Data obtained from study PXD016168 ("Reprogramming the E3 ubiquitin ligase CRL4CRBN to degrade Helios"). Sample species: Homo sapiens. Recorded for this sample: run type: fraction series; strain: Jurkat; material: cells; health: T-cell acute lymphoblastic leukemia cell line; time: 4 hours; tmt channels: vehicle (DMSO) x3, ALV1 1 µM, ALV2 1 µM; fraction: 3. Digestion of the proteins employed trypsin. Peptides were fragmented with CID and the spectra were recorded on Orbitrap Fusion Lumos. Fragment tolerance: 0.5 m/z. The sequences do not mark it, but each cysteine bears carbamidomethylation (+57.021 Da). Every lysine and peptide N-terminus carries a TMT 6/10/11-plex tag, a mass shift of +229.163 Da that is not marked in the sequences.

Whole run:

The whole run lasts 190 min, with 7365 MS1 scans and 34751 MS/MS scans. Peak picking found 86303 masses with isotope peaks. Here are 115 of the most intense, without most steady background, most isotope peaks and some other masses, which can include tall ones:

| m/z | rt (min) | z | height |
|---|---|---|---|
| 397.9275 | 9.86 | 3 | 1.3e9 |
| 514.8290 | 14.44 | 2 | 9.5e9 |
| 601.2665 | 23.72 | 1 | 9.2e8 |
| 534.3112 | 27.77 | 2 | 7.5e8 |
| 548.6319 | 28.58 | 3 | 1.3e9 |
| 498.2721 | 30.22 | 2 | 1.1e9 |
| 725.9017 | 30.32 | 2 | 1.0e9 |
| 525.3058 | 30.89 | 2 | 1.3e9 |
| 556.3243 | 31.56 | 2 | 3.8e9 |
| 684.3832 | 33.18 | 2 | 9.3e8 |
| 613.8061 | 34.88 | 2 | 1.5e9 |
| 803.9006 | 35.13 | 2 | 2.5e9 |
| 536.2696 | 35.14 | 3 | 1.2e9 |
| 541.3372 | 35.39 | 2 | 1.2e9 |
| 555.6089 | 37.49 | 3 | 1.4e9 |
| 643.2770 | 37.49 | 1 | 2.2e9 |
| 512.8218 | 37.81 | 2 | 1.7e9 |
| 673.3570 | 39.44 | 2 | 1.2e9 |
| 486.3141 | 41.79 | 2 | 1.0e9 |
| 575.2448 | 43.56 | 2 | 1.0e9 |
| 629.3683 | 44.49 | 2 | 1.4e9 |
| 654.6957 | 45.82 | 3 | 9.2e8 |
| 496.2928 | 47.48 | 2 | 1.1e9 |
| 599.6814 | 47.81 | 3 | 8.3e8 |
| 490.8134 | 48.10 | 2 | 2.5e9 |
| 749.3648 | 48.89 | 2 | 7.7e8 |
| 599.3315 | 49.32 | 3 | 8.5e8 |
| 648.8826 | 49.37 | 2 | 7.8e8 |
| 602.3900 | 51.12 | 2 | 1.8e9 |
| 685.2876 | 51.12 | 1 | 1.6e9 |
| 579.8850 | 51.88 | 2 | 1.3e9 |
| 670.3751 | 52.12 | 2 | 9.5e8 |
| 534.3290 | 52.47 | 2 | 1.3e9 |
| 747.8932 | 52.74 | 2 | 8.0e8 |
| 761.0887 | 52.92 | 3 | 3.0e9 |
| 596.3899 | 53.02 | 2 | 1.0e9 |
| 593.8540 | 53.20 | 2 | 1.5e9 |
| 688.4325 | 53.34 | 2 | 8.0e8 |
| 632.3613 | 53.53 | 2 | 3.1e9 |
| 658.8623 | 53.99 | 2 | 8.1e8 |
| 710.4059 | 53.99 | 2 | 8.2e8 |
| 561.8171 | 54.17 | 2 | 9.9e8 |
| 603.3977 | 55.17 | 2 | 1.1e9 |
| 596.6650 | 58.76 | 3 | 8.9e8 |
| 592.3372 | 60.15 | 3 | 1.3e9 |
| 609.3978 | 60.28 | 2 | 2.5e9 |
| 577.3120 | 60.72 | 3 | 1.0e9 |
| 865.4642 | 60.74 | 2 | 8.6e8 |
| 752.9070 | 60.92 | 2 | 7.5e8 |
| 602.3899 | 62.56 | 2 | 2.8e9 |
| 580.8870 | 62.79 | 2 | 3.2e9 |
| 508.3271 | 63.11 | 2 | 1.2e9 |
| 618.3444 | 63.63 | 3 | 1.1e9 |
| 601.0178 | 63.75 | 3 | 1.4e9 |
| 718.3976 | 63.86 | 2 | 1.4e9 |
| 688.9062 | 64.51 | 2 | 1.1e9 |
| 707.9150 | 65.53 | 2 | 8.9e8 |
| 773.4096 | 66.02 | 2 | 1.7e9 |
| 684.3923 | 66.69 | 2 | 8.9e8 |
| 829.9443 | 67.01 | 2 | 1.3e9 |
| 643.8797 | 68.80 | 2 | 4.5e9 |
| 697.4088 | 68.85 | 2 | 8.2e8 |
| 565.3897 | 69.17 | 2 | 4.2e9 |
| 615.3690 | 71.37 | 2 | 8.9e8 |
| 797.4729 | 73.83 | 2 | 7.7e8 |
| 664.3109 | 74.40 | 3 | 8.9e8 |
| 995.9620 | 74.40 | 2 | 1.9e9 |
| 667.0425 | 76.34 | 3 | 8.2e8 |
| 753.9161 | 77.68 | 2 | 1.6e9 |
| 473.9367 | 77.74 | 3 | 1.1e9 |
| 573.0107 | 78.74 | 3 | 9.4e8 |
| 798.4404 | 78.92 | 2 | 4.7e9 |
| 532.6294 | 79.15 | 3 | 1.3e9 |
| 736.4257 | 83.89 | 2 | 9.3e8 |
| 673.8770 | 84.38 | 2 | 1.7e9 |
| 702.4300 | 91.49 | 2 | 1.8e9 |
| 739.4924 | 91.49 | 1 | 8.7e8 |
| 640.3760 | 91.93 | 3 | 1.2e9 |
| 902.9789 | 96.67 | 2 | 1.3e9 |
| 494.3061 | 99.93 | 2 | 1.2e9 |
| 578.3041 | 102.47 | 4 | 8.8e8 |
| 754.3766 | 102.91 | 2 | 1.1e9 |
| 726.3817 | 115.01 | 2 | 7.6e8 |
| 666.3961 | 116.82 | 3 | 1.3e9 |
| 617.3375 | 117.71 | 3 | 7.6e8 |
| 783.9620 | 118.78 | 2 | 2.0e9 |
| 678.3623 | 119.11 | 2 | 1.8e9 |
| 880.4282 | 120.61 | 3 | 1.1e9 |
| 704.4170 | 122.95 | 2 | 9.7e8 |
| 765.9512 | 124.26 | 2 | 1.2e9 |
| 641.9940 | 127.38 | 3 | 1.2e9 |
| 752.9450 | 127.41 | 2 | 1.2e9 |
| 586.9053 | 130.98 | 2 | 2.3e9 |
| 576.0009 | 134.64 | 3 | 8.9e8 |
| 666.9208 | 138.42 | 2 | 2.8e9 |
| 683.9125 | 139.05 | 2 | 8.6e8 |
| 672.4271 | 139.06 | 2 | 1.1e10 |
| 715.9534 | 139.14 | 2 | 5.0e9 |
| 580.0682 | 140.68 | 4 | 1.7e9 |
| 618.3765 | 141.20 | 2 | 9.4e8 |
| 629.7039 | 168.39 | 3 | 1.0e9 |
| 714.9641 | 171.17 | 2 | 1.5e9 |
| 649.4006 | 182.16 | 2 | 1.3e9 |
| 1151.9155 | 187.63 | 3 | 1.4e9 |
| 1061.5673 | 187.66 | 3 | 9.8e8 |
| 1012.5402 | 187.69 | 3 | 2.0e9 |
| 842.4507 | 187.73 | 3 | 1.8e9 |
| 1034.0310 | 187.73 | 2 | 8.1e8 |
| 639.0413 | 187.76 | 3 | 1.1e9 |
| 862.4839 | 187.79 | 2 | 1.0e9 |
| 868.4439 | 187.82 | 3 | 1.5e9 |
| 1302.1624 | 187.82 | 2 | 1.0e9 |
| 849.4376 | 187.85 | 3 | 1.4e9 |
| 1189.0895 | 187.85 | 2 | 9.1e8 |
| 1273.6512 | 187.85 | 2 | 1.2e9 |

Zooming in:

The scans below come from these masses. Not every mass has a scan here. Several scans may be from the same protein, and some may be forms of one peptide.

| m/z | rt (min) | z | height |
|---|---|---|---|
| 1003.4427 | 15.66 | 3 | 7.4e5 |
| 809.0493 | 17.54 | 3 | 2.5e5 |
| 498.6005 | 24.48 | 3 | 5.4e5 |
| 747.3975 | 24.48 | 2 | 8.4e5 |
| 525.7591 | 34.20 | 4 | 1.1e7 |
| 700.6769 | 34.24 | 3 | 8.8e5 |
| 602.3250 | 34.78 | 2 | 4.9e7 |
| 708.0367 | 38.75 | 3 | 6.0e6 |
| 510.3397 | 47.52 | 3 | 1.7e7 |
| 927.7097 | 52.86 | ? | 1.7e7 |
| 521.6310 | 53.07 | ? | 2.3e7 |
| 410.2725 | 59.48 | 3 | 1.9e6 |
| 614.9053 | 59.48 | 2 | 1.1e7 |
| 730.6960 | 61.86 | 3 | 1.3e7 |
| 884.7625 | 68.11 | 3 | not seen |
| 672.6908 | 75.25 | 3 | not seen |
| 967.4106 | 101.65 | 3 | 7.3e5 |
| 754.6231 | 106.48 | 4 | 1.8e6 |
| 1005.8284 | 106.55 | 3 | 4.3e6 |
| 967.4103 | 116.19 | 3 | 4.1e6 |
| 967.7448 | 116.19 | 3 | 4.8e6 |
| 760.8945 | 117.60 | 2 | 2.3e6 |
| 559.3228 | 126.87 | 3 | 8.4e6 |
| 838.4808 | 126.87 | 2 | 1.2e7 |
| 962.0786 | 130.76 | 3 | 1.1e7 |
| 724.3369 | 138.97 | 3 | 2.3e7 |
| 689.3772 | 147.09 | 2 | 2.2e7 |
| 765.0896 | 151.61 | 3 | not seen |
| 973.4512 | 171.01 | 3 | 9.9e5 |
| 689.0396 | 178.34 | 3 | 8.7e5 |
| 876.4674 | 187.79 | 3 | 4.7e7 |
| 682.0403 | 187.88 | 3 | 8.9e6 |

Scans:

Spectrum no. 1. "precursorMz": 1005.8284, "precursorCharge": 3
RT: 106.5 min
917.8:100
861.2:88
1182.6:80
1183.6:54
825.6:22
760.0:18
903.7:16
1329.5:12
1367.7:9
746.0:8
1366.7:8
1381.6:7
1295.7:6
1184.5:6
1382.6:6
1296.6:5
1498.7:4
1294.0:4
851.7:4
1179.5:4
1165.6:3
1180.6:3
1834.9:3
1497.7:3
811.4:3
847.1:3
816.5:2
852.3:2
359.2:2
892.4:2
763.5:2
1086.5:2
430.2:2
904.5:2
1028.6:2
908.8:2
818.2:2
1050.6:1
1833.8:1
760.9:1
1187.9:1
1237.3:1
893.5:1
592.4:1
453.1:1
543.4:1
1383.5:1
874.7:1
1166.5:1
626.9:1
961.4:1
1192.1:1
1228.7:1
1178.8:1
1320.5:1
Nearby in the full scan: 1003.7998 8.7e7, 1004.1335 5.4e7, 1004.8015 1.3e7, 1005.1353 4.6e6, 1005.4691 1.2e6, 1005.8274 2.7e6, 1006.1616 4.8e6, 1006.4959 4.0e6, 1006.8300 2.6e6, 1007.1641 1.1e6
Assignments: y4 = 430.2, y10 = 1028.6, y12 = 1182.6, y13 = 1295.7, y14 = 1366.7, y15 = 1497.7, b6 = 892.4, b9 = 1179.5, b11 = 1381.6, b12++ = 760.0, b13++ = 825.6, b14++ = 861.2, b15 = 1833.8, b15++ = 917.8, y12-NH3 = 1165.6, b13-H2O++ = 816.5, y26++ or b24++ = 1329.5, b6 M+1 = 893.5, y12-NH3 M+1 = 1166.5, b9 M+1 = 1180.6, y12 M+1 = 1183.6, y13 M+1 = 1296.6, b11 M+1 = 1382.6
Peptide candidates:
  ETGFVESAESDHMAIPGGNQSVLAPSR | 0.99
From: Germinal-center associated nuclear protein (MCM3AP, O60318)

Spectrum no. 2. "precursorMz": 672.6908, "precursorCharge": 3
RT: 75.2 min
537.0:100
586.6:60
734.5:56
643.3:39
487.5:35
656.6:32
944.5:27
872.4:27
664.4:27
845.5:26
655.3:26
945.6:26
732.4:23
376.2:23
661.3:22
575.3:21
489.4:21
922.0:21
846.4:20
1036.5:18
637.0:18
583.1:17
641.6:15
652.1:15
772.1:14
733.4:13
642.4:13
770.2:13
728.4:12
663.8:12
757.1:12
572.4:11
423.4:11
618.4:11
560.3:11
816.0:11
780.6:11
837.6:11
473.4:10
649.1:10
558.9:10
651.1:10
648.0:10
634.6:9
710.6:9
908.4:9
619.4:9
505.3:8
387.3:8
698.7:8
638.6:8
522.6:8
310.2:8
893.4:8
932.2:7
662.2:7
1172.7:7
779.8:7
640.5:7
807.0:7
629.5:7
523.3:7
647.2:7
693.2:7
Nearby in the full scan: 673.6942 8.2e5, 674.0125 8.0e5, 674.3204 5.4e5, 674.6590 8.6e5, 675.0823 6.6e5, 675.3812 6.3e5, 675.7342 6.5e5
Assignments: y3 = 387.3, y5 = 618.4, y6 = 732.4, y7++ = 423.4, y8 = 944.5, y9++ = 522.6, b2 = 505.3, b6++ = 487.5, b7++ = 537.0, b9++ = 643.3, b11++ = 779.8, y10++ or b8++ = 586.6, y7 or b5 = 845.5, y6 M+1 = 733.4
Peptide candidates:
  M[Oxidation]QPDQQVVINCAIVR | 0.99
From: Vasodilator-stimulated phosphoprotein (VASP, P50552)

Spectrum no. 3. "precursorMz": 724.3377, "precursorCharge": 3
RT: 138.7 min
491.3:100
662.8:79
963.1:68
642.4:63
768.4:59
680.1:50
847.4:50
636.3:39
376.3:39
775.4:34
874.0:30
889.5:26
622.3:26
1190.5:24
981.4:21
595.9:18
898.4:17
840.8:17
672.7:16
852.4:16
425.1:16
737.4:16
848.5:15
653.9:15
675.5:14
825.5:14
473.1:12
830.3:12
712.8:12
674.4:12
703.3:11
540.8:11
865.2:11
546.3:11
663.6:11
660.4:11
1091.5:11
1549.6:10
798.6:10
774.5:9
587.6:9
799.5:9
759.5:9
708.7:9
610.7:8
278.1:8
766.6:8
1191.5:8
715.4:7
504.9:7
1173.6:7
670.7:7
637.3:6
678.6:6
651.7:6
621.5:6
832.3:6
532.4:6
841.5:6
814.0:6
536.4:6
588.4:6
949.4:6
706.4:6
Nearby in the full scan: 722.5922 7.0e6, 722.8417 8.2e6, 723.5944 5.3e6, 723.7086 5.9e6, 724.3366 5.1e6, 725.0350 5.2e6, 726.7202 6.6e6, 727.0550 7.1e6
Assignments: -
Peptide candidates: unknown

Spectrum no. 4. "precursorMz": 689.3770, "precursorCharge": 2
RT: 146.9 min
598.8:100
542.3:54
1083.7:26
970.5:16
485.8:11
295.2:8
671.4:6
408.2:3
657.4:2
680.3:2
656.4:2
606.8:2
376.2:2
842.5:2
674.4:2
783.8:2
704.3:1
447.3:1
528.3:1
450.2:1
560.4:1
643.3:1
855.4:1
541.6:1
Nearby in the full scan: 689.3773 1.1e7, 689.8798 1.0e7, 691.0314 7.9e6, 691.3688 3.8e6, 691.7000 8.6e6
Assignments: y2 = 295.2, y3 = 408.2, b4 = 674.4, b6 = 842.5, b8 = 970.5, b9 = 1083.7, b4-H2O = 656.4, b4-NH3 = 657.4, prec-H2O++ = 680.3
Peptide candidates:
  ELSDPAGAIIY | 0.99
From: Phosphoribosylformylglycinamidine synthase (PFAS, O15067)

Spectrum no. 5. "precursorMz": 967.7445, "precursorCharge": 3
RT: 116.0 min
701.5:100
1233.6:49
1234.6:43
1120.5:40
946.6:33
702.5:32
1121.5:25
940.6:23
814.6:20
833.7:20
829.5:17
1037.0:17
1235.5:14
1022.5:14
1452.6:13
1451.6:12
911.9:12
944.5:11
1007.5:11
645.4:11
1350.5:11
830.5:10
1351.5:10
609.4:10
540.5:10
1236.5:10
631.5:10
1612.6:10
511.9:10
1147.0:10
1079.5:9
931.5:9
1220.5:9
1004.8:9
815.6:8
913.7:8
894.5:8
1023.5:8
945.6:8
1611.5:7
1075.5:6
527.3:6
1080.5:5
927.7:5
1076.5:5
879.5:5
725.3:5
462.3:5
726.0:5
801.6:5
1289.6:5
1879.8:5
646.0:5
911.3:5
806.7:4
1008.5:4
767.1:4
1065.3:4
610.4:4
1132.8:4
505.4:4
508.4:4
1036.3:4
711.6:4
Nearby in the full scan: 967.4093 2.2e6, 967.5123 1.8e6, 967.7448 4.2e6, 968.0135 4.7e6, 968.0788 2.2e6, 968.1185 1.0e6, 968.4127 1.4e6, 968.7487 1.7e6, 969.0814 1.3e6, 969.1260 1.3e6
Assignments: y4 = 462.3, y5 = 609.4, y7 = 829.5, y8 = 944.5, y9 = 1075.5, y10 = 1235.5, y11 = 1350.5, y12 = 1451.6, y13 = 1611.5, y13++ = 806.7, y15++ = 911.3, b2 = 527.3, b5 = 894.5, b6 = 1022.5, b6++ = 511.9, b7 = 1079.5, b7++ = 540.5, b9 = 1289.6, b9++ = 645.4, b10++ = 725.3, b12++ = 833.7, b13++ = 913.7, b15++ = 1036.3, y5 M+1 = 610.4, y7 M+1 = 830.5, y8 M+1 = 945.6, b6 M+1 = 1023.5, b7 M+1 = 1080.5, y10 M+1 = 1236.5, y11 M+1 = 1351.5, y12 M+1 = 1452.6
Peptide candidates:
  CHM[Oxidation]GYQGPLCTDCMDGYFSSLR isolated at M+1 | 0.99
From: Protein disulfide isomerase CRELD2 (CRELD2, Q6UXH1)

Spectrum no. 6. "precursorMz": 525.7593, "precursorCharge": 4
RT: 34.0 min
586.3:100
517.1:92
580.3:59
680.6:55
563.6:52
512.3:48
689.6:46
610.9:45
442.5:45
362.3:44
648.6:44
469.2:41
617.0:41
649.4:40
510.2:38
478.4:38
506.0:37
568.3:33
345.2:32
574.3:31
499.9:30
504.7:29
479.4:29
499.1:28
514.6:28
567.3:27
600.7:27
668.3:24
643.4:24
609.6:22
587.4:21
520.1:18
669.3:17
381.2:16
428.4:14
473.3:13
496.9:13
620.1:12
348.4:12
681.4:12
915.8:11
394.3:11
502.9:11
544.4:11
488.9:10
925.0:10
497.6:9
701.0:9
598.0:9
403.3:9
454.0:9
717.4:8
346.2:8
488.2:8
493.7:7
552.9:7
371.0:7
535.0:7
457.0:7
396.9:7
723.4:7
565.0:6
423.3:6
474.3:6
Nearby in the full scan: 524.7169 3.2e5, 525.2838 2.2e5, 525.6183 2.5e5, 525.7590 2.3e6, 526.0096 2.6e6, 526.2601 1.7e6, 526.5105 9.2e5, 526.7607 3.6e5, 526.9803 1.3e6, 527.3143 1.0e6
Assignments: y4 = 381.2, y5 = 510.2, y6 = 567.3, y7 = 668.3, y8++ = 403.3, y10++ = 488.2, y11++ = 552.9, y12++ = 609.6, y13++ = 689.6, b1 = 345.2, b3 = 473.3, b4 = 586.3, b5 = 723.4, b5++ = 362.3, b6++ = 442.5, b7++ = 499.1, b8++ = 563.6, b9++ = 620.1, b10++ = 648.6, b11++ = 717.4, b11+++ = 478.4, b12+++ = 512.3, b4 M+1 = 587.4
Peptide candidates:
  DAGLHCLELGHTGEAGPH | 0.99
From: Phosphoribosylformylglycinamidine synthase (PFAS, O15067)

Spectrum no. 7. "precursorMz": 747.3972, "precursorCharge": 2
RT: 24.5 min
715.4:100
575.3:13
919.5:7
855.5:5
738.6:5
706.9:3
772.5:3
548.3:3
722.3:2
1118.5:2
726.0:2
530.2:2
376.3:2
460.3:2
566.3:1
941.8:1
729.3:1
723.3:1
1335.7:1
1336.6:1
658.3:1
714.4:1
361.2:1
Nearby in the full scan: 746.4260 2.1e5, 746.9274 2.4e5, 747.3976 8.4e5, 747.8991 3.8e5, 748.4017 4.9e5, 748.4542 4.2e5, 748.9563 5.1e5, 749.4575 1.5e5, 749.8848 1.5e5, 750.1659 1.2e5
Assignments: y1 = 376.3, y5 = 772.5, y6 = 919.5, b1 = 361.2, b2 = 460.3, b3 = 575.3, b4 = 722.3, b8 = 1118.5, prec-H2O++ = 738.6
Peptide candidates:
  MVDM[Oxidation]PANNK | 0.99
From: Methyltransferase-like 26 (METTL26, Q96S19)

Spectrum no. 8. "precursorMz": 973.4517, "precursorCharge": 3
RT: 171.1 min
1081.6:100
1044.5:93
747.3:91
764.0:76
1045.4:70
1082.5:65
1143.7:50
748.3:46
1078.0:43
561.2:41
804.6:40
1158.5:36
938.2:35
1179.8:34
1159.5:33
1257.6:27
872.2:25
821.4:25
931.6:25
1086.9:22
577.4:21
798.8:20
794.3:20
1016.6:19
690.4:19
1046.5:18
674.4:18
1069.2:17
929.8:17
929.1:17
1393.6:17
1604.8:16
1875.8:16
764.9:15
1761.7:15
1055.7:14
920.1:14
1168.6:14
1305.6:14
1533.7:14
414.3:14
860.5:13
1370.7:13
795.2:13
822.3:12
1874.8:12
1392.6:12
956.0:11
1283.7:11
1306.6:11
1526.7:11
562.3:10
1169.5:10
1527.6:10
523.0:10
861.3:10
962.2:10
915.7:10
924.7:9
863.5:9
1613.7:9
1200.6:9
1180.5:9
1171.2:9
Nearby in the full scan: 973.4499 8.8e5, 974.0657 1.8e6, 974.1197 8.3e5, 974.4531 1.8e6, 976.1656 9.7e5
Assignments: y4 = 561.2, y5 = 747.3, y6 = 860.5, y8 = 1044.5, y8++ = 523.0, y9 = 1158.5, y10 = 1305.6, y11 = 1392.6, b4 = 674.4, b5 = 821.4, b7 = 1081.6, b8 = 1168.6, b9 = 1283.7, b11 = 1526.7, b11++ = 764.0, b12 = 1613.7, b14 = 1874.8, b14++ = 938.2, b17++ = 1086.9, b18++ = 1179.8, y3-H2O = 414.3, b14-H2O++ = 929.1, y4 M+1 = 562.3, y5 M+1 = 748.3, b5 M+1 = 822.3, y8 M+1 = 1045.4, b7 M+1 = 1082.5, y9 M+1 = 1159.5, b8 M+1 = 1169.5, y10 M+1 = 1306.6, b11 M+1 = 1527.6, b14 M+1 = 1875.8
Peptide candidates:
  TEDVM[Oxidation]FISDNESFNPSLWEEQR | 0.99
From: Erbin (ERBIN, Q96RT1)

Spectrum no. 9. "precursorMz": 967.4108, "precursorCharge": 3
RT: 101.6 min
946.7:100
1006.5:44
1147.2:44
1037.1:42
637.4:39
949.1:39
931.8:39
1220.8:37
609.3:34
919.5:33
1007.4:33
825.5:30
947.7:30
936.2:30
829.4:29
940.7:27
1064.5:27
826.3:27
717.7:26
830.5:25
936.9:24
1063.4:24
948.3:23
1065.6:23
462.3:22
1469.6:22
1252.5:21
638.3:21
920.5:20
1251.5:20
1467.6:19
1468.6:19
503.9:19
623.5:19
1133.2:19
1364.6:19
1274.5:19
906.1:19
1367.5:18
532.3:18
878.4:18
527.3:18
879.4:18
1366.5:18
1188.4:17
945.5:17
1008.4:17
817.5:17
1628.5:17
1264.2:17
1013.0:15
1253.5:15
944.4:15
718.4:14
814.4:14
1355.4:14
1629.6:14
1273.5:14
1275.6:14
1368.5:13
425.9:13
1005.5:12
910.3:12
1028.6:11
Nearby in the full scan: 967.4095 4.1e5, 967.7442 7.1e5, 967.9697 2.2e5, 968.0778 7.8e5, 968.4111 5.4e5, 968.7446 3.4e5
Assignments: y4 = 462.3, y5 = 609.3, y7 = 829.4, y8 = 944.4, y10 = 1251.5, y11 = 1366.5, y12 = 1467.6, y13++ = 814.4, y15++ = 919.5, y16++ = 948.3, b2 = 527.3, b5 = 878.4, b6 = 1006.5, b6++ = 503.9, b7 = 1063.4, b7++ = 532.3, b9 = 1273.5, b9++ = 637.4, b12++ = 825.5, b6 M+1 = 1007.4, y11 M+1 = 1367.5, y12 M+1 = 1468.6
Peptide candidates:
  CHMGYQGPLCTDCM[Oxidation]DGYFSSLR | 0.99
From: Protein disulfide isomerase CRELD2 (CRELD2, Q6UXH1)

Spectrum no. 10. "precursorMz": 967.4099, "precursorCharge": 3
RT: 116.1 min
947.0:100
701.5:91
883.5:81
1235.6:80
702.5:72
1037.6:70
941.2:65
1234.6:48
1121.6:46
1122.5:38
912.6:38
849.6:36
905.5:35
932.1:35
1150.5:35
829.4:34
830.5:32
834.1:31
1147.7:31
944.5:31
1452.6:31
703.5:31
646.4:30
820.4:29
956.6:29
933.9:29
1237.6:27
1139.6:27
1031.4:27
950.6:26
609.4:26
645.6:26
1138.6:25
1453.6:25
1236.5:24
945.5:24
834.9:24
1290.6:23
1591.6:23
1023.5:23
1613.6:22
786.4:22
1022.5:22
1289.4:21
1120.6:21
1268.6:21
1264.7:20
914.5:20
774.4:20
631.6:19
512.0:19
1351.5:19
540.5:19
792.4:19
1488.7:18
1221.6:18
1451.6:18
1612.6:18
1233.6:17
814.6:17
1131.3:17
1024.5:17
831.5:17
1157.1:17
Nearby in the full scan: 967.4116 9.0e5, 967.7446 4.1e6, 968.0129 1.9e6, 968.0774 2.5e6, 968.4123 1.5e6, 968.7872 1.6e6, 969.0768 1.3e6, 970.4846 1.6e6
Same precursor as scan 9, but 14 min later. A modification may sit on another residue here, which would move the fragments between the two sites. Shared peaks include scan 9's y5, y7 and y8.
Assignments: y5 = 609.4, y7 = 829.4, y8 = 944.5, y10 = 1235.6, y12 = 1451.6, b6 = 1022.5, b6++ = 512.0, b7++ = 540.5, b9++ = 645.6, a3 = 646.4, y8 M+1 = 945.5, y10 M+1 = 1236.5
Peptide candidates:
  CHM[Oxidation]GYQGPLCTDCMDGYFSSLR | 0.90
From: Protein disulfide isomerase CRELD2 (CRELD2, Q6UXH1)

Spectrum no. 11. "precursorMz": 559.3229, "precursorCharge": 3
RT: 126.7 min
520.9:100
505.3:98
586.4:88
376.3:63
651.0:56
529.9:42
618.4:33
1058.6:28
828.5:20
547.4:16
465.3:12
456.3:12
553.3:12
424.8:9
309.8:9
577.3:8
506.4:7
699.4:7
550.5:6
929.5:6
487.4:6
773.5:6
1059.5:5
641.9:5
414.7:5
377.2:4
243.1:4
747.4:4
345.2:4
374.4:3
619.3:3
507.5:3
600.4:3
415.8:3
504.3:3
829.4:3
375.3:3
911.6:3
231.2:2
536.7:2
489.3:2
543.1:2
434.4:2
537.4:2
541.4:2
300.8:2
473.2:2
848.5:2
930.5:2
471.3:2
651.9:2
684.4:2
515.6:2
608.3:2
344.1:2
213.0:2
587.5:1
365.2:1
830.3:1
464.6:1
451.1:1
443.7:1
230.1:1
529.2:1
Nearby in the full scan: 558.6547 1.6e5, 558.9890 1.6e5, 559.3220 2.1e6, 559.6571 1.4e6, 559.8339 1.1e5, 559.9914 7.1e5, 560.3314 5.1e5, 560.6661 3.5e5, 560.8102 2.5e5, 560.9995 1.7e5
Assignments: y1 = 376.3, y2 = 505.3, y3 = 618.4, y3++ = 309.8, y4 = 747.4, y4++ = 374.4, y5 = 848.5, y5++ = 424.8, y6++ = 489.3, b4 = 699.4, b5 = 828.5, b5++ = 414.7, b6 = 929.5, b6++ = 465.3, b7 = 1058.6, b7++ = 529.9, b9++ = 651.0, y2-H2O = 487.4, y3-H2O = 600.4, b6-H2O = 911.6, b6-H2O++ = 456.3, b7-H2O++ = 520.9, b8-H2O++ = 577.3, b9-H2O++ = 641.9, b8++ or b3 = 586.4, prec-H2O+++ = 553.3, y1 M+1 = 377.2, y2 M+1 = 506.4, y3 M+1 = 619.3, b5 M+1 = 829.4, b6 M+1 = 930.5, b7 M+1 = 1059.5
Peptide candidates:
  IQDLETELEK | 0.99
From: Hyaluronan mediated motility receptor (HMMR, O75330)

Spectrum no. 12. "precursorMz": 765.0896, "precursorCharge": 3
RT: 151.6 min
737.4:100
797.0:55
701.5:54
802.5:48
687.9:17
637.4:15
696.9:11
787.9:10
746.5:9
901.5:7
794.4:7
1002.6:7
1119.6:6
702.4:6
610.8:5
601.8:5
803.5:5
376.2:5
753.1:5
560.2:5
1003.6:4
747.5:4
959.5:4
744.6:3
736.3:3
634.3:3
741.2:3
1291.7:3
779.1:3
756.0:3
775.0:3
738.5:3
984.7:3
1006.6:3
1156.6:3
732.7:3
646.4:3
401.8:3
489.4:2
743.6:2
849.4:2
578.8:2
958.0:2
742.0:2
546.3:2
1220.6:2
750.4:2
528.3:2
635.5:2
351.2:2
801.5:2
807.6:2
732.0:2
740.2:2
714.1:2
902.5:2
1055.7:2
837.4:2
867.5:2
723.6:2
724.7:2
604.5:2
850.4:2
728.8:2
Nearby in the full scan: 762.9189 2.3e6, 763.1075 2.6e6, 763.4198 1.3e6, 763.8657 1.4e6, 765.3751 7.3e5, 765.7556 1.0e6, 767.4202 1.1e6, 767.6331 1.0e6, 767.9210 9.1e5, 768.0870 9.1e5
Assignments: y1 = 376.2, y2 = 489.4, y4 = 701.5, y4++ = 351.2, y5 = 802.5, y5++ = 401.8, y6 = 901.5, y7 = 1002.6, y12++ = 750.4, b4 = 634.3, b5 = 794.4, b7 = 1006.6, b8 = 1119.6, b9 = 1220.6, b9++ = 610.8, b10 = 1291.7, b10++ = 646.4, b11++ = 696.9, b12++ = 746.5, b13++ = 797.0, b16++ = 959.5, y7-H2O = 984.7, b10-H2O++ = 637.4, b11-H2O++ = 687.9, b12-H2O++ = 737.4, b13-H2O++ = 787.9, y4 M+1 = 702.4, y5 M+1 = 803.5, y6 M+1 = 902.5, y7 M+1 = 1003.6
Peptide candidates:
  AYAVCPDITATVTPDLK | 0.99
From: Phosphoribosylformylglycinamidine synthase (PFAS, O15067)

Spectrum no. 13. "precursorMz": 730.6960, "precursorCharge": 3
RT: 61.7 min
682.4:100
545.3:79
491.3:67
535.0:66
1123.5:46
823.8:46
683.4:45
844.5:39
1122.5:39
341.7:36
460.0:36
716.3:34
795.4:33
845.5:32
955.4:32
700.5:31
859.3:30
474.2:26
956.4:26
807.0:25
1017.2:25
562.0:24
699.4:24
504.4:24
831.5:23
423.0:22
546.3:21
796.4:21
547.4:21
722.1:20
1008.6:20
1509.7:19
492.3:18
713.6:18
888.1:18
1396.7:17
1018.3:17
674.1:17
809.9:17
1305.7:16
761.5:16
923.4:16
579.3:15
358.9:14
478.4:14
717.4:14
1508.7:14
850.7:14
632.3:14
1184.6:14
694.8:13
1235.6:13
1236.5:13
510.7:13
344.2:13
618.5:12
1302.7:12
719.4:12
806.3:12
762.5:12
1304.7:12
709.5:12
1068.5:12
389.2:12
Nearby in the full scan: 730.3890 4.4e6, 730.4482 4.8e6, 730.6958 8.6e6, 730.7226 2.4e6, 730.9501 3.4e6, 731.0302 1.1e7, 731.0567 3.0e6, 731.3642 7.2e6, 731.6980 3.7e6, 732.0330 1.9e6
Assignments: y4 = 474.2, y5 = 545.3, y6 = 682.4, y6++ = 341.7, y7 = 795.4, y8 = 955.4, y8++ = 478.4, y9 = 1068.5, y11++ = 674.1, b1 = 344.2, b2 = 491.3, b4 = 716.3, b5 = 844.5, b6++ = 504.4, b7 = 1122.5, b8 = 1235.6, b8++ = 618.5, b10 = 1508.7, b11++ = 823.8, b12++ = 859.3, b13++ = 923.4, b15++ = 1008.6, b4-NH3 = 699.4, y9++ or y13+++ = 535.0, y14++ or b12-NH3++ = 850.7, b2 M+1 = 492.3, y5 M+1 = 546.3, y6 M+1 = 683.4, b4 M+1 = 717.4, y7 M+1 = 796.4
Peptide candidates:
  NFPQQYDLCIHAQNGR | 0.99
From: Zinc finger CCCH domain-containing protein 7B (ZC3H7B, Q9UGR2)

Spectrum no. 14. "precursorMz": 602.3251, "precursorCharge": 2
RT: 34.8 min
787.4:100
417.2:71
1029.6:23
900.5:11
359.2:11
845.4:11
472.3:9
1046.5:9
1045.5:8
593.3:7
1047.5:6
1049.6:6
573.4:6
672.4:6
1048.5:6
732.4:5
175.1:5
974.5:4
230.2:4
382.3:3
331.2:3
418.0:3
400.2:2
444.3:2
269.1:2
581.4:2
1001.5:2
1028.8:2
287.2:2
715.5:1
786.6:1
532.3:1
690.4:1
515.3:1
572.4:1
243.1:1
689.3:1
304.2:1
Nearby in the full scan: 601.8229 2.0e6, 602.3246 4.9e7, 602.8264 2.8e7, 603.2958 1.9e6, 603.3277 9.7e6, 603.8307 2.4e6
Assignments: y1 = 175.1, y2 = 304.2, y3 = 417.2, y6 = 732.4, y7 = 845.4, b1 = 359.2, b2 = 472.3, b4 = 672.4, b5 = 787.4, b6 = 900.5, b7 = 1029.6, y3-NH3 = 400.2, a1 = 331.2, a2 = 444.3, a3 = 573.4, prec-H2O++ = 593.3
Peptide candidates:
  EIEADLER | 0.99
From: Kinetochore protein Spc24 (SPC24, Q8NBT2)

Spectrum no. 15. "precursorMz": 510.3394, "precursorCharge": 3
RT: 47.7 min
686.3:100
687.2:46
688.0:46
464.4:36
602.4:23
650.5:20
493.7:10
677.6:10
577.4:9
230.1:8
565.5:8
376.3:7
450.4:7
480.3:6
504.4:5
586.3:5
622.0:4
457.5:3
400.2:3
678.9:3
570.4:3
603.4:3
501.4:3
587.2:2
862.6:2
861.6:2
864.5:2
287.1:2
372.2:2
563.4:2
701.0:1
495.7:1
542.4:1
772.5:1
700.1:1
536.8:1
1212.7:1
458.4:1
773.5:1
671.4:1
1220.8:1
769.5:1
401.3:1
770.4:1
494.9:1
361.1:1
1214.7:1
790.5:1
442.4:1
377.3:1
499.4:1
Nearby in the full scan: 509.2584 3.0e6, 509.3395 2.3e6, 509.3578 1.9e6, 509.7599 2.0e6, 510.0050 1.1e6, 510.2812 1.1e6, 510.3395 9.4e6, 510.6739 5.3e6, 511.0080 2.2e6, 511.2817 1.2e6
Assignments: y1 = 376.3, y3 = 602.4, y4++ = 480.3, y6++ = 565.5, y7++ = 622.0, b2 = 400.2, b4 = 570.4, b5++ = 464.4, b7++ = 577.4, y1 M+1 = 377.3, b2 M+1 = 401.3, y3 M+1 = 603.4
Peptide candidates:
  GLGLKPEK | 0.99
From: Lysophosphatidylcholine acyltransferase 1 (LPCAT1, Q8NF37)

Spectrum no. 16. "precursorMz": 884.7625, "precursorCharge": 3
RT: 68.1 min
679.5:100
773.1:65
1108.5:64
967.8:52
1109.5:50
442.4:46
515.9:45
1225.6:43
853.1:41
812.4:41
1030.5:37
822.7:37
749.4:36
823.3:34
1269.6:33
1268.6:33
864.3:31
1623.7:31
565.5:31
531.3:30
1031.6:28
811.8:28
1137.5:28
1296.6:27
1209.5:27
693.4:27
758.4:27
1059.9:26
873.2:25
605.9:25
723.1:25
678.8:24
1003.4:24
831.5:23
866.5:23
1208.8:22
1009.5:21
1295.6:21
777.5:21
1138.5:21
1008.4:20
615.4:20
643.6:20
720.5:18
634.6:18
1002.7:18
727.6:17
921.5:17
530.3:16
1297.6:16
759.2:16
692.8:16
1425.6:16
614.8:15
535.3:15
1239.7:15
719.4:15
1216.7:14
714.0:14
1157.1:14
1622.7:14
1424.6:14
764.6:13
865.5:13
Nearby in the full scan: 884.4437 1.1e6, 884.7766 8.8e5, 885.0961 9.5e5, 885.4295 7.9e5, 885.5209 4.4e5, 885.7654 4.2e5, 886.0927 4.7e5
Assignments: y8 = 720.5, y10 = 864.3, y12 = 1108.5, y13 = 1268.6, y15 = 1424.6, y17 = 1622.7, y17++ = 811.8, b3 = 531.3, b6++ = 442.4, b7 = 1030.5, b7++ = 515.9, b9++ = 614.8, b10++ = 643.6, b11++ = 692.8, b12++ = 773.1, b17++ = 1002.7, b23++ = 1239.7, y6-H2O = 530.3, b13-H2O = 1623.7, b7 M+1 = 1031.6, y12 M+1 = 1109.5
Peptide candidates:
  TAETHNFPTGVCPFSGATTGTGGR | 0.99
From: Phosphoribosylformylglycinamidine synthase (PFAS, O15067)

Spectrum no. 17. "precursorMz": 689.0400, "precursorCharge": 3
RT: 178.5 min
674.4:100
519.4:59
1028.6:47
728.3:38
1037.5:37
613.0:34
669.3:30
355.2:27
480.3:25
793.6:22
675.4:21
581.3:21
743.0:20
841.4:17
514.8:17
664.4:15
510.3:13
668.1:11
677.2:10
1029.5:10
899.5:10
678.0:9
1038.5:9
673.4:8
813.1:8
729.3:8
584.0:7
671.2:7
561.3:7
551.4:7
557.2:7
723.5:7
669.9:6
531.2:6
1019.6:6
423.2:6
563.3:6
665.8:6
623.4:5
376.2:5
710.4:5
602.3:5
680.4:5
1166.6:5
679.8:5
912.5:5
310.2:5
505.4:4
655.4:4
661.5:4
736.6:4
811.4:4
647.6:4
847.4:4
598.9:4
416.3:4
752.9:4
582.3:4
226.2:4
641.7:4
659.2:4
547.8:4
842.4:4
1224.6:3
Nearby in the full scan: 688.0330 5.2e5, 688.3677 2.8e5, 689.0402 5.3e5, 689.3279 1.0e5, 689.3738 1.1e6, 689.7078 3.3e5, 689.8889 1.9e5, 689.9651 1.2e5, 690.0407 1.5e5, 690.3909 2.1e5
Assignments: y3 = 423.2, y4 = 480.3, y5 = 581.3, y6 = 728.3, y7 = 841.4, y9 = 1037.5, y9++ = 519.4, y10 = 1166.6, y10++ = 584.0, y13++ = 752.9, b3 = 561.3, b4 = 674.4, b6 = 899.5, b7 = 1028.6, b7++ = 514.8, b9 = 1224.6, b9++ = 613.0, b10++ = 669.3, b11++ = 743.0, b12++ = 793.6, y6-H2O = 710.4, y9-H2O++ = 510.3, b13-H2O++ = 813.1, y5 M+1 = 582.3, b4 M+1 = 675.4, y6 M+1 = 729.3, y7 M+1 = 842.4, b7 M+1 = 1029.5, y9 M+1 = 1038.5
Peptide candidates:
  MSIIPQEPVLFTGTM[Oxidation]R | 0.99
From: ATP-binding cassette sub-family C member 4 (ABCC4, O15439)

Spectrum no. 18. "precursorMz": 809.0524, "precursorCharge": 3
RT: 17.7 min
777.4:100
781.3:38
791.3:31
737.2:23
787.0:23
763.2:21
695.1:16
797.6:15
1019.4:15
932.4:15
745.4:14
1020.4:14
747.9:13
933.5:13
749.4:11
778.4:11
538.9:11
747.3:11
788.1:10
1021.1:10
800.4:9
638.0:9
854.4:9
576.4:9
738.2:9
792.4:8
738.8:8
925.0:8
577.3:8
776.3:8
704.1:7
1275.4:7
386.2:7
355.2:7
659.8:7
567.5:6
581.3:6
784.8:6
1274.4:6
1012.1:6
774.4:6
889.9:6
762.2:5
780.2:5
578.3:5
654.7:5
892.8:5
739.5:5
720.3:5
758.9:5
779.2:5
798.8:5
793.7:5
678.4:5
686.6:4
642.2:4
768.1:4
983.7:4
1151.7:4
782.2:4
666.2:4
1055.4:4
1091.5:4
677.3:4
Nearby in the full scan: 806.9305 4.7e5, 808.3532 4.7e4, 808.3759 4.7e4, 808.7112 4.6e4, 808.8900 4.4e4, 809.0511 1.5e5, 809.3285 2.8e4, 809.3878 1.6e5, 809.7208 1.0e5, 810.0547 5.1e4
Assignments: y4 = 386.2, y9 = 932.4, y10 = 1019.4, y13 = 1274.4, y13++ = 638.0, y14++ = 666.2, y16++ = 745.4, b3 = 581.3, b4++ = 355.2, b9 = 1151.7, b9++ = 576.4, b12++ = 704.1, b13++ = 747.3, b12-H2O++ = 695.1, b14-H2O++ = 787.0
Peptide candidates:
  DVHQLNGTGPSASPCSSDGPGR | 0.90
From: Solute carrier family 41 member 1 (SLC41A1, Q8IVJ1)

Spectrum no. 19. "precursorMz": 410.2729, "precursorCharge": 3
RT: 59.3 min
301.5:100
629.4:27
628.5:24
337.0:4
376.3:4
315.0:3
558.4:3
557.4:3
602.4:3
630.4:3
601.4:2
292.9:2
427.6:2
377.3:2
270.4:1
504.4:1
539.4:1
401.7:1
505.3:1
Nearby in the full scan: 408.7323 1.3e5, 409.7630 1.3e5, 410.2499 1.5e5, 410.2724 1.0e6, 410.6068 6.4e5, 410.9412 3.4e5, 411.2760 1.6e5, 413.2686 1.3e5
Assignments: y1 = 376.3, y3 = 601.4, y3++ = 301.5, y4++ = 337.0, b3 = 557.4, b4 = 628.5, b4++ = 315.0
Peptide candidates:
  ITIAPQK | 0.99
From: Anaphase-promoting complex subunit 1 (ANAPC1, Q9H1A4)

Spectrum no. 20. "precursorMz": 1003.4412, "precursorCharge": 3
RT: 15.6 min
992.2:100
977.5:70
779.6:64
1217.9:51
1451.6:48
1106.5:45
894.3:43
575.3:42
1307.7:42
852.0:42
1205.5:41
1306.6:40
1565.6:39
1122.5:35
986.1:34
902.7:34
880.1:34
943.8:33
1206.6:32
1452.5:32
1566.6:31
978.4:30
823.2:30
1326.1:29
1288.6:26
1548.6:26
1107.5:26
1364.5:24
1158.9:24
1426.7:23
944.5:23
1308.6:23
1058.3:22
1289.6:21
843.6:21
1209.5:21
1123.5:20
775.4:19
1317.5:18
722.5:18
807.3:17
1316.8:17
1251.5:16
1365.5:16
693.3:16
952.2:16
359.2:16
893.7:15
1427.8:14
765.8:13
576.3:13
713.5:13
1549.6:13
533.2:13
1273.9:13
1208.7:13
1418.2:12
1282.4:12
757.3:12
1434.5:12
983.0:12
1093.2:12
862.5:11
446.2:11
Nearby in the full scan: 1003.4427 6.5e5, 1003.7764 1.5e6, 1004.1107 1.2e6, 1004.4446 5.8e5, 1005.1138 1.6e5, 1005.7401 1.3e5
Assignments: y4 = 446.2, y5 = 533.2, y6 = 693.3, y7 = 807.3, y8 = 894.3, y10 = 1122.5, y12 = 1364.5, y13 = 1451.6, y14 = 1565.6, y15++ = 852.0, y16++ = 902.7, y17++ = 952.2, y22++ = 1217.9, b3 = 575.3, b5 = 775.4, b6 = 862.5, b7 = 977.5, b8 = 1106.5, b9 = 1205.5, b10 = 1306.6, b11++ = 722.5, b12++ = 779.6, b13++ = 823.2, b14++ = 880.1, b15++ = 943.8, b17++ = 1058.3, b19++ = 1158.9, b21++ = 1282.4, y14-NH3 = 1548.6, y22-H2O++ = 1208.7, b5-H2O = 757.3, b10-H2O = 1288.6, y3 or b1 = 359.2, b3 M+1 = 576.3, b7 M+1 = 978.4, b8 M+1 = 1107.5, y10 M+1 = 1123.5, b9 M+1 = 1206.6, b10-H2O M+1 = 1289.6, y12 M+1 = 1365.5, y13 M+1 = 1452.5, y14-NH3 M+1 = 1549.6, y14 M+1 = 1566.6
Peptide candidates:
  ETDSLSDEVTHNSNQNNSNCSSPSR | 0.99
From: Erbin (ERBIN, Q96RT1)

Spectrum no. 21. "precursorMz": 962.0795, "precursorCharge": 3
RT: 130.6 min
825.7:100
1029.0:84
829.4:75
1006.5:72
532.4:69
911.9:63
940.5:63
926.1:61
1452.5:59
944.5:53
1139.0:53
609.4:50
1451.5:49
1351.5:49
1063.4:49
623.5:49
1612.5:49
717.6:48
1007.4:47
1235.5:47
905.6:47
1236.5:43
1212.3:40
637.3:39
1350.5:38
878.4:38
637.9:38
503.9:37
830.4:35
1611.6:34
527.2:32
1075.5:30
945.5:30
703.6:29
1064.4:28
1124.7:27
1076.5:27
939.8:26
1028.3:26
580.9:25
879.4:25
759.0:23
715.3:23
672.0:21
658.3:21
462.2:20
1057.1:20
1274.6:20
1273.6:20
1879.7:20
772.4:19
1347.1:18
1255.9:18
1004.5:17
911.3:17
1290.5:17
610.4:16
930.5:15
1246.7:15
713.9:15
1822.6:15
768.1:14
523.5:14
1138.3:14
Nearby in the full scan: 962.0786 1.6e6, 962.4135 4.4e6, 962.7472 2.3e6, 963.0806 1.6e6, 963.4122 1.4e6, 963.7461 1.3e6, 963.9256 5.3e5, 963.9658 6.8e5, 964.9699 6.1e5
Against scan 10, this peptide measures about 15.99 Da lighter. Recurring here: scan 10's y5, y7, y8, y10 and y12. Shifted by that mass, divided by the ion's charge: that scan's b6 to 1006.5, b6++ to 503.9, b7++ to 532.4, b9++ to 637.3.
Assignments: y4 = 462.2, y5 = 609.4, y6 = 772.4, y7 = 829.4, y8 = 944.5, y9 = 1075.5, y10 = 1235.5, y11 = 1350.5, y12 = 1451.5, y13 = 1611.6, y15++ = 911.3, y16++ = 939.8, b2 = 527.2, b3 = 658.3, b4 = 715.3, b5 = 878.4, b6 = 1006.5, b6++ = 503.9, b7 = 1063.4, b7++ = 532.4, b8++ = 580.9, b9 = 1273.6, b9++ = 637.3, b11++ = 768.1, b12++ = 825.7, b13++ = 905.6, b15++ = 1028.3, b16++ = 1057.1, b17++ = 1138.3, b18++ = 1212.3, b19++ = 1255.9, b11-H2O++ = 759.0, b19-H2O++ = 1246.7, y5 M+1 = 610.4, y7 M+1 = 830.4, b5 M+1 = 879.4, y8 M+1 = 945.5, b6 M+1 = 1007.4, b7 M+1 = 1064.4, y10 M+1 = 1236.5, b9 M+1 = 1274.6
Peptide candidates:
  CHMGYQGPLCTDCMDGYFSSLR | 0.99
From: Protein disulfide isomerase CRELD2 (CRELD2, Q6UXH1)

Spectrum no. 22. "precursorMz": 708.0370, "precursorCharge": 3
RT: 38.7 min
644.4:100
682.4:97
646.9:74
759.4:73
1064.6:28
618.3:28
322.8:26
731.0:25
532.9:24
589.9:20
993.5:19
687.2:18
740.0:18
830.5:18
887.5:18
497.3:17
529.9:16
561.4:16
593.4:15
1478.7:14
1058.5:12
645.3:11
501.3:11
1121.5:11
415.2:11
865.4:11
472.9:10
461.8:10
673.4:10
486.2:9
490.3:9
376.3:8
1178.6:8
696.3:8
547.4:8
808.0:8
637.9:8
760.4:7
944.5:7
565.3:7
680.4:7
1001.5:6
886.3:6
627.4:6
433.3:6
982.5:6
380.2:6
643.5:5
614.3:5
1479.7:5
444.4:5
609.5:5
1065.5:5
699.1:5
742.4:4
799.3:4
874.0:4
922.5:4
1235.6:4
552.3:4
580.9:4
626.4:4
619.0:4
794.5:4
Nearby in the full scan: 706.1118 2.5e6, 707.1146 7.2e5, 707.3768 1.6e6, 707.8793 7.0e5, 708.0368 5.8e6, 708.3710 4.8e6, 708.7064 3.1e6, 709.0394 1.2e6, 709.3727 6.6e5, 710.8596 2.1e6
Assignments: y1 = 376.3, y2 = 490.3, y3 = 547.4, y4 = 644.4, y4++ = 322.8, y5 = 759.4, y5++ = 380.2, y6 = 830.5, y7 = 887.5, y7++ = 444.4, y8 = 944.5, y8++ = 472.9, y9 = 1001.5, y9++ = 501.3, y10 = 1058.5, y10++ = 529.9, b3 = 593.4, b4 = 680.4, b6 = 794.5, b7 = 865.4, b8 = 922.5, b8++ = 461.8, b9 = 993.5, b9++ = 497.3, b10 = 1064.6, b10++ = 532.9, b11 = 1121.5, b11++ = 561.4, b12 = 1178.6, b12++ = 589.9, b13 = 1235.6, b13++ = 618.3, b14++ = 646.9, b15++ = 682.4, b16 = 1478.7, b16++ = 740.0, b19++ = 874.0, y4-H2O = 626.4, y4-NH3 = 627.4, y5-NH3 = 742.4, b11-H2O++ = 552.3, b12-H2O++ = 580.9, b13-H2O++ = 609.5, b14-H2O++ = 637.9, b15-H2O++ = 673.4, b16-H2O++ = 731.0, b18-H2O++ = 808.0, y4 M+1 = 645.3, y5 M+1 = 760.4, b10 M+1 = 1065.5, b16 M+1 = 1479.7
Peptide candidates:
  SYLSGGAGAAGGGGADPGNK | 0.99
From: Transcriptional repressor protein YY1 (YY1, P25490)

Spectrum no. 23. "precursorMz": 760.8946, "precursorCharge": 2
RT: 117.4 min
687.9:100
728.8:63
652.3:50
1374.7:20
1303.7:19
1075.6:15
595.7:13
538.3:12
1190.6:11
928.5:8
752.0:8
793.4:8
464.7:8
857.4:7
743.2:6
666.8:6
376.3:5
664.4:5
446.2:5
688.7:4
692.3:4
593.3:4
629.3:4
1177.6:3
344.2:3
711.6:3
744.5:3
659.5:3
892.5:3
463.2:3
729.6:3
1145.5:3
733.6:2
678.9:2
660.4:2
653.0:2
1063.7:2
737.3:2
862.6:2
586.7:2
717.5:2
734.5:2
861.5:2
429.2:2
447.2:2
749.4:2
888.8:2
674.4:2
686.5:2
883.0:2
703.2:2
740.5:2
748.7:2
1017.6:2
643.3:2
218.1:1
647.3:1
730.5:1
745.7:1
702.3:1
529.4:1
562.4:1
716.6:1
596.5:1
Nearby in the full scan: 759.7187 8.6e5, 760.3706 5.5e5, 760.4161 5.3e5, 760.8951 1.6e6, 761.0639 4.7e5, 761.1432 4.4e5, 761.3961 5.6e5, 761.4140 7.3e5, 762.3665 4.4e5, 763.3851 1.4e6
Assignments: y2 = 218.1, y4 = 446.2, y5 = 593.3, y6 = 664.4, y7 = 793.4, y8 = 892.5, y11 = 1177.6, b1 = 344.2, b4 = 629.3, b6 = 857.4, b7 = 928.5, b8 = 1075.6, b9 = 1190.6, b10 = 1303.7, b11 = 1374.7, prec-H2O++ = 752.0, y4 M+1 = 447.2
Peptide candidates:
  NPSTVEAFDLAQ | 0.99
From: Phosphoribosylformylglycinamidine synthase (PFAS, O15067)

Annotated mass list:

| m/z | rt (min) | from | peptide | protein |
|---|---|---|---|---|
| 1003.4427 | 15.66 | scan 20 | ETDSLSDEVTHNSNQNNSNCSSPSR | ERBIN |
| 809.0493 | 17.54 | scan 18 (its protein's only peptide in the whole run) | DVHQLNGTGPSASPCSSDGPGR | SLC41A1 (rests on one peptide) |
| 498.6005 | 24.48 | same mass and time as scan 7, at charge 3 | MVDM[Oxidation]PANNK | METTL26 |
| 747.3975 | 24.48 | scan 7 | MVDM[Oxidation]PANNK | METTL26 |
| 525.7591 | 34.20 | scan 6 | DAGLHCLELGHTGEAGPH | PFAS |
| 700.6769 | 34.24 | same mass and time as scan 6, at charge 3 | DAGLHCLELGHTGEAGPH | PFAS |
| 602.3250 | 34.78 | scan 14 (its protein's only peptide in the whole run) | EIEADLER | SPC24 (rests on one peptide) |
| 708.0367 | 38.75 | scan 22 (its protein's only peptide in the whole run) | SYLSGGAGAAGGGGADPGNK | YY1 (rests on one peptide) |
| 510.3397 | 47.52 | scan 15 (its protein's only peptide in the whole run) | GLGLKPEK | LPCAT1 (rests on one peptide) |
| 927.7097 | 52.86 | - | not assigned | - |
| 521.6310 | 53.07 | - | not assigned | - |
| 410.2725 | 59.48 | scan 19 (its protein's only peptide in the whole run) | ITIAPQK | ANAPC1 (rests on one peptide) |
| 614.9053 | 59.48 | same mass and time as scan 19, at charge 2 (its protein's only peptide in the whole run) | ITIAPQK | ANAPC1 (rests on one peptide) |
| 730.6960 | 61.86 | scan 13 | NFPQQYDLCIHAQNGR | ZC3H7B |
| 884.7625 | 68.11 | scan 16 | TAETHNFPTGVCPFSGATTGTGGR | PFAS |
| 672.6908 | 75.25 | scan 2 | M[Oxidation]QPDQQVVINCAIVR | VASP |
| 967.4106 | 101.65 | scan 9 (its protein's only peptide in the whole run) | CHMGYQGPLCTDCM[Oxidation]DGYFSSLR | CRELD2 (rests on one peptide) |
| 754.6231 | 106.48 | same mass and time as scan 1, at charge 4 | ETGFVESAESDHMAIPGGNQSVLAPSR | MCM3AP |
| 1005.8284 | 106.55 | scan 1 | ETGFVESAESDHMAIPGGNQSVLAPSR | MCM3AP |
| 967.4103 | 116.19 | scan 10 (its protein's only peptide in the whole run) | CHM[Oxidation]GYQGPLCTDCMDGYFSSLR | CRELD2 (rests on one peptide) |
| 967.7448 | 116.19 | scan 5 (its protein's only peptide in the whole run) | CHM[Oxidation]GYQGPLCTDCMDGYFSSLR isolated at M+1 | CRELD2 (rests on one peptide) |
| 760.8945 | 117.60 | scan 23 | NPSTVEAFDLAQ | PFAS |
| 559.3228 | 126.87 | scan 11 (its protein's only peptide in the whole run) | IQDLETELEK | HMMR (rests on one peptide) |
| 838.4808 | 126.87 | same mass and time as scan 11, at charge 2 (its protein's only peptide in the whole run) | IQDLETELEK | HMMR (rests on one peptide) |
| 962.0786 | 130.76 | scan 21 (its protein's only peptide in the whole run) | CHMGYQGPLCTDCMDGYFSSLR | CRELD2 (rests on one peptide) |
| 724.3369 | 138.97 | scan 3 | not assigned | - |
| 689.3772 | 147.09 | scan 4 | ELSDPAGAIIY | PFAS |
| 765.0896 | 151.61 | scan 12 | AYAVCPDITATVTPDLK | PFAS |
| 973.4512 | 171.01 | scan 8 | TEDVM[Oxidation]FISDNESFNPSLWEEQR | ERBIN |
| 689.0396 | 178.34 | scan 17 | MSIIPQEPVLFTGTM[Oxidation]R | ABCC4 |
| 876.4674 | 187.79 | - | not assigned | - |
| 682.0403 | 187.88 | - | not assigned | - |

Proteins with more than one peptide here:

- Scans 4, 6, 12, 16 and 23: 5 peptides of Phosphoribosylformylglycinamidine synthase (PFAS, O15067). These scans cover residues 213-224, 307-330, 528-538, 827-843 and 970-987 of its 1338 residues.
- Scans 8 and 20: 2 peptides of Erbin (ERBIN, Q96RT1). These scans cover residues 433-454 and 639-663 of its 1412 residues.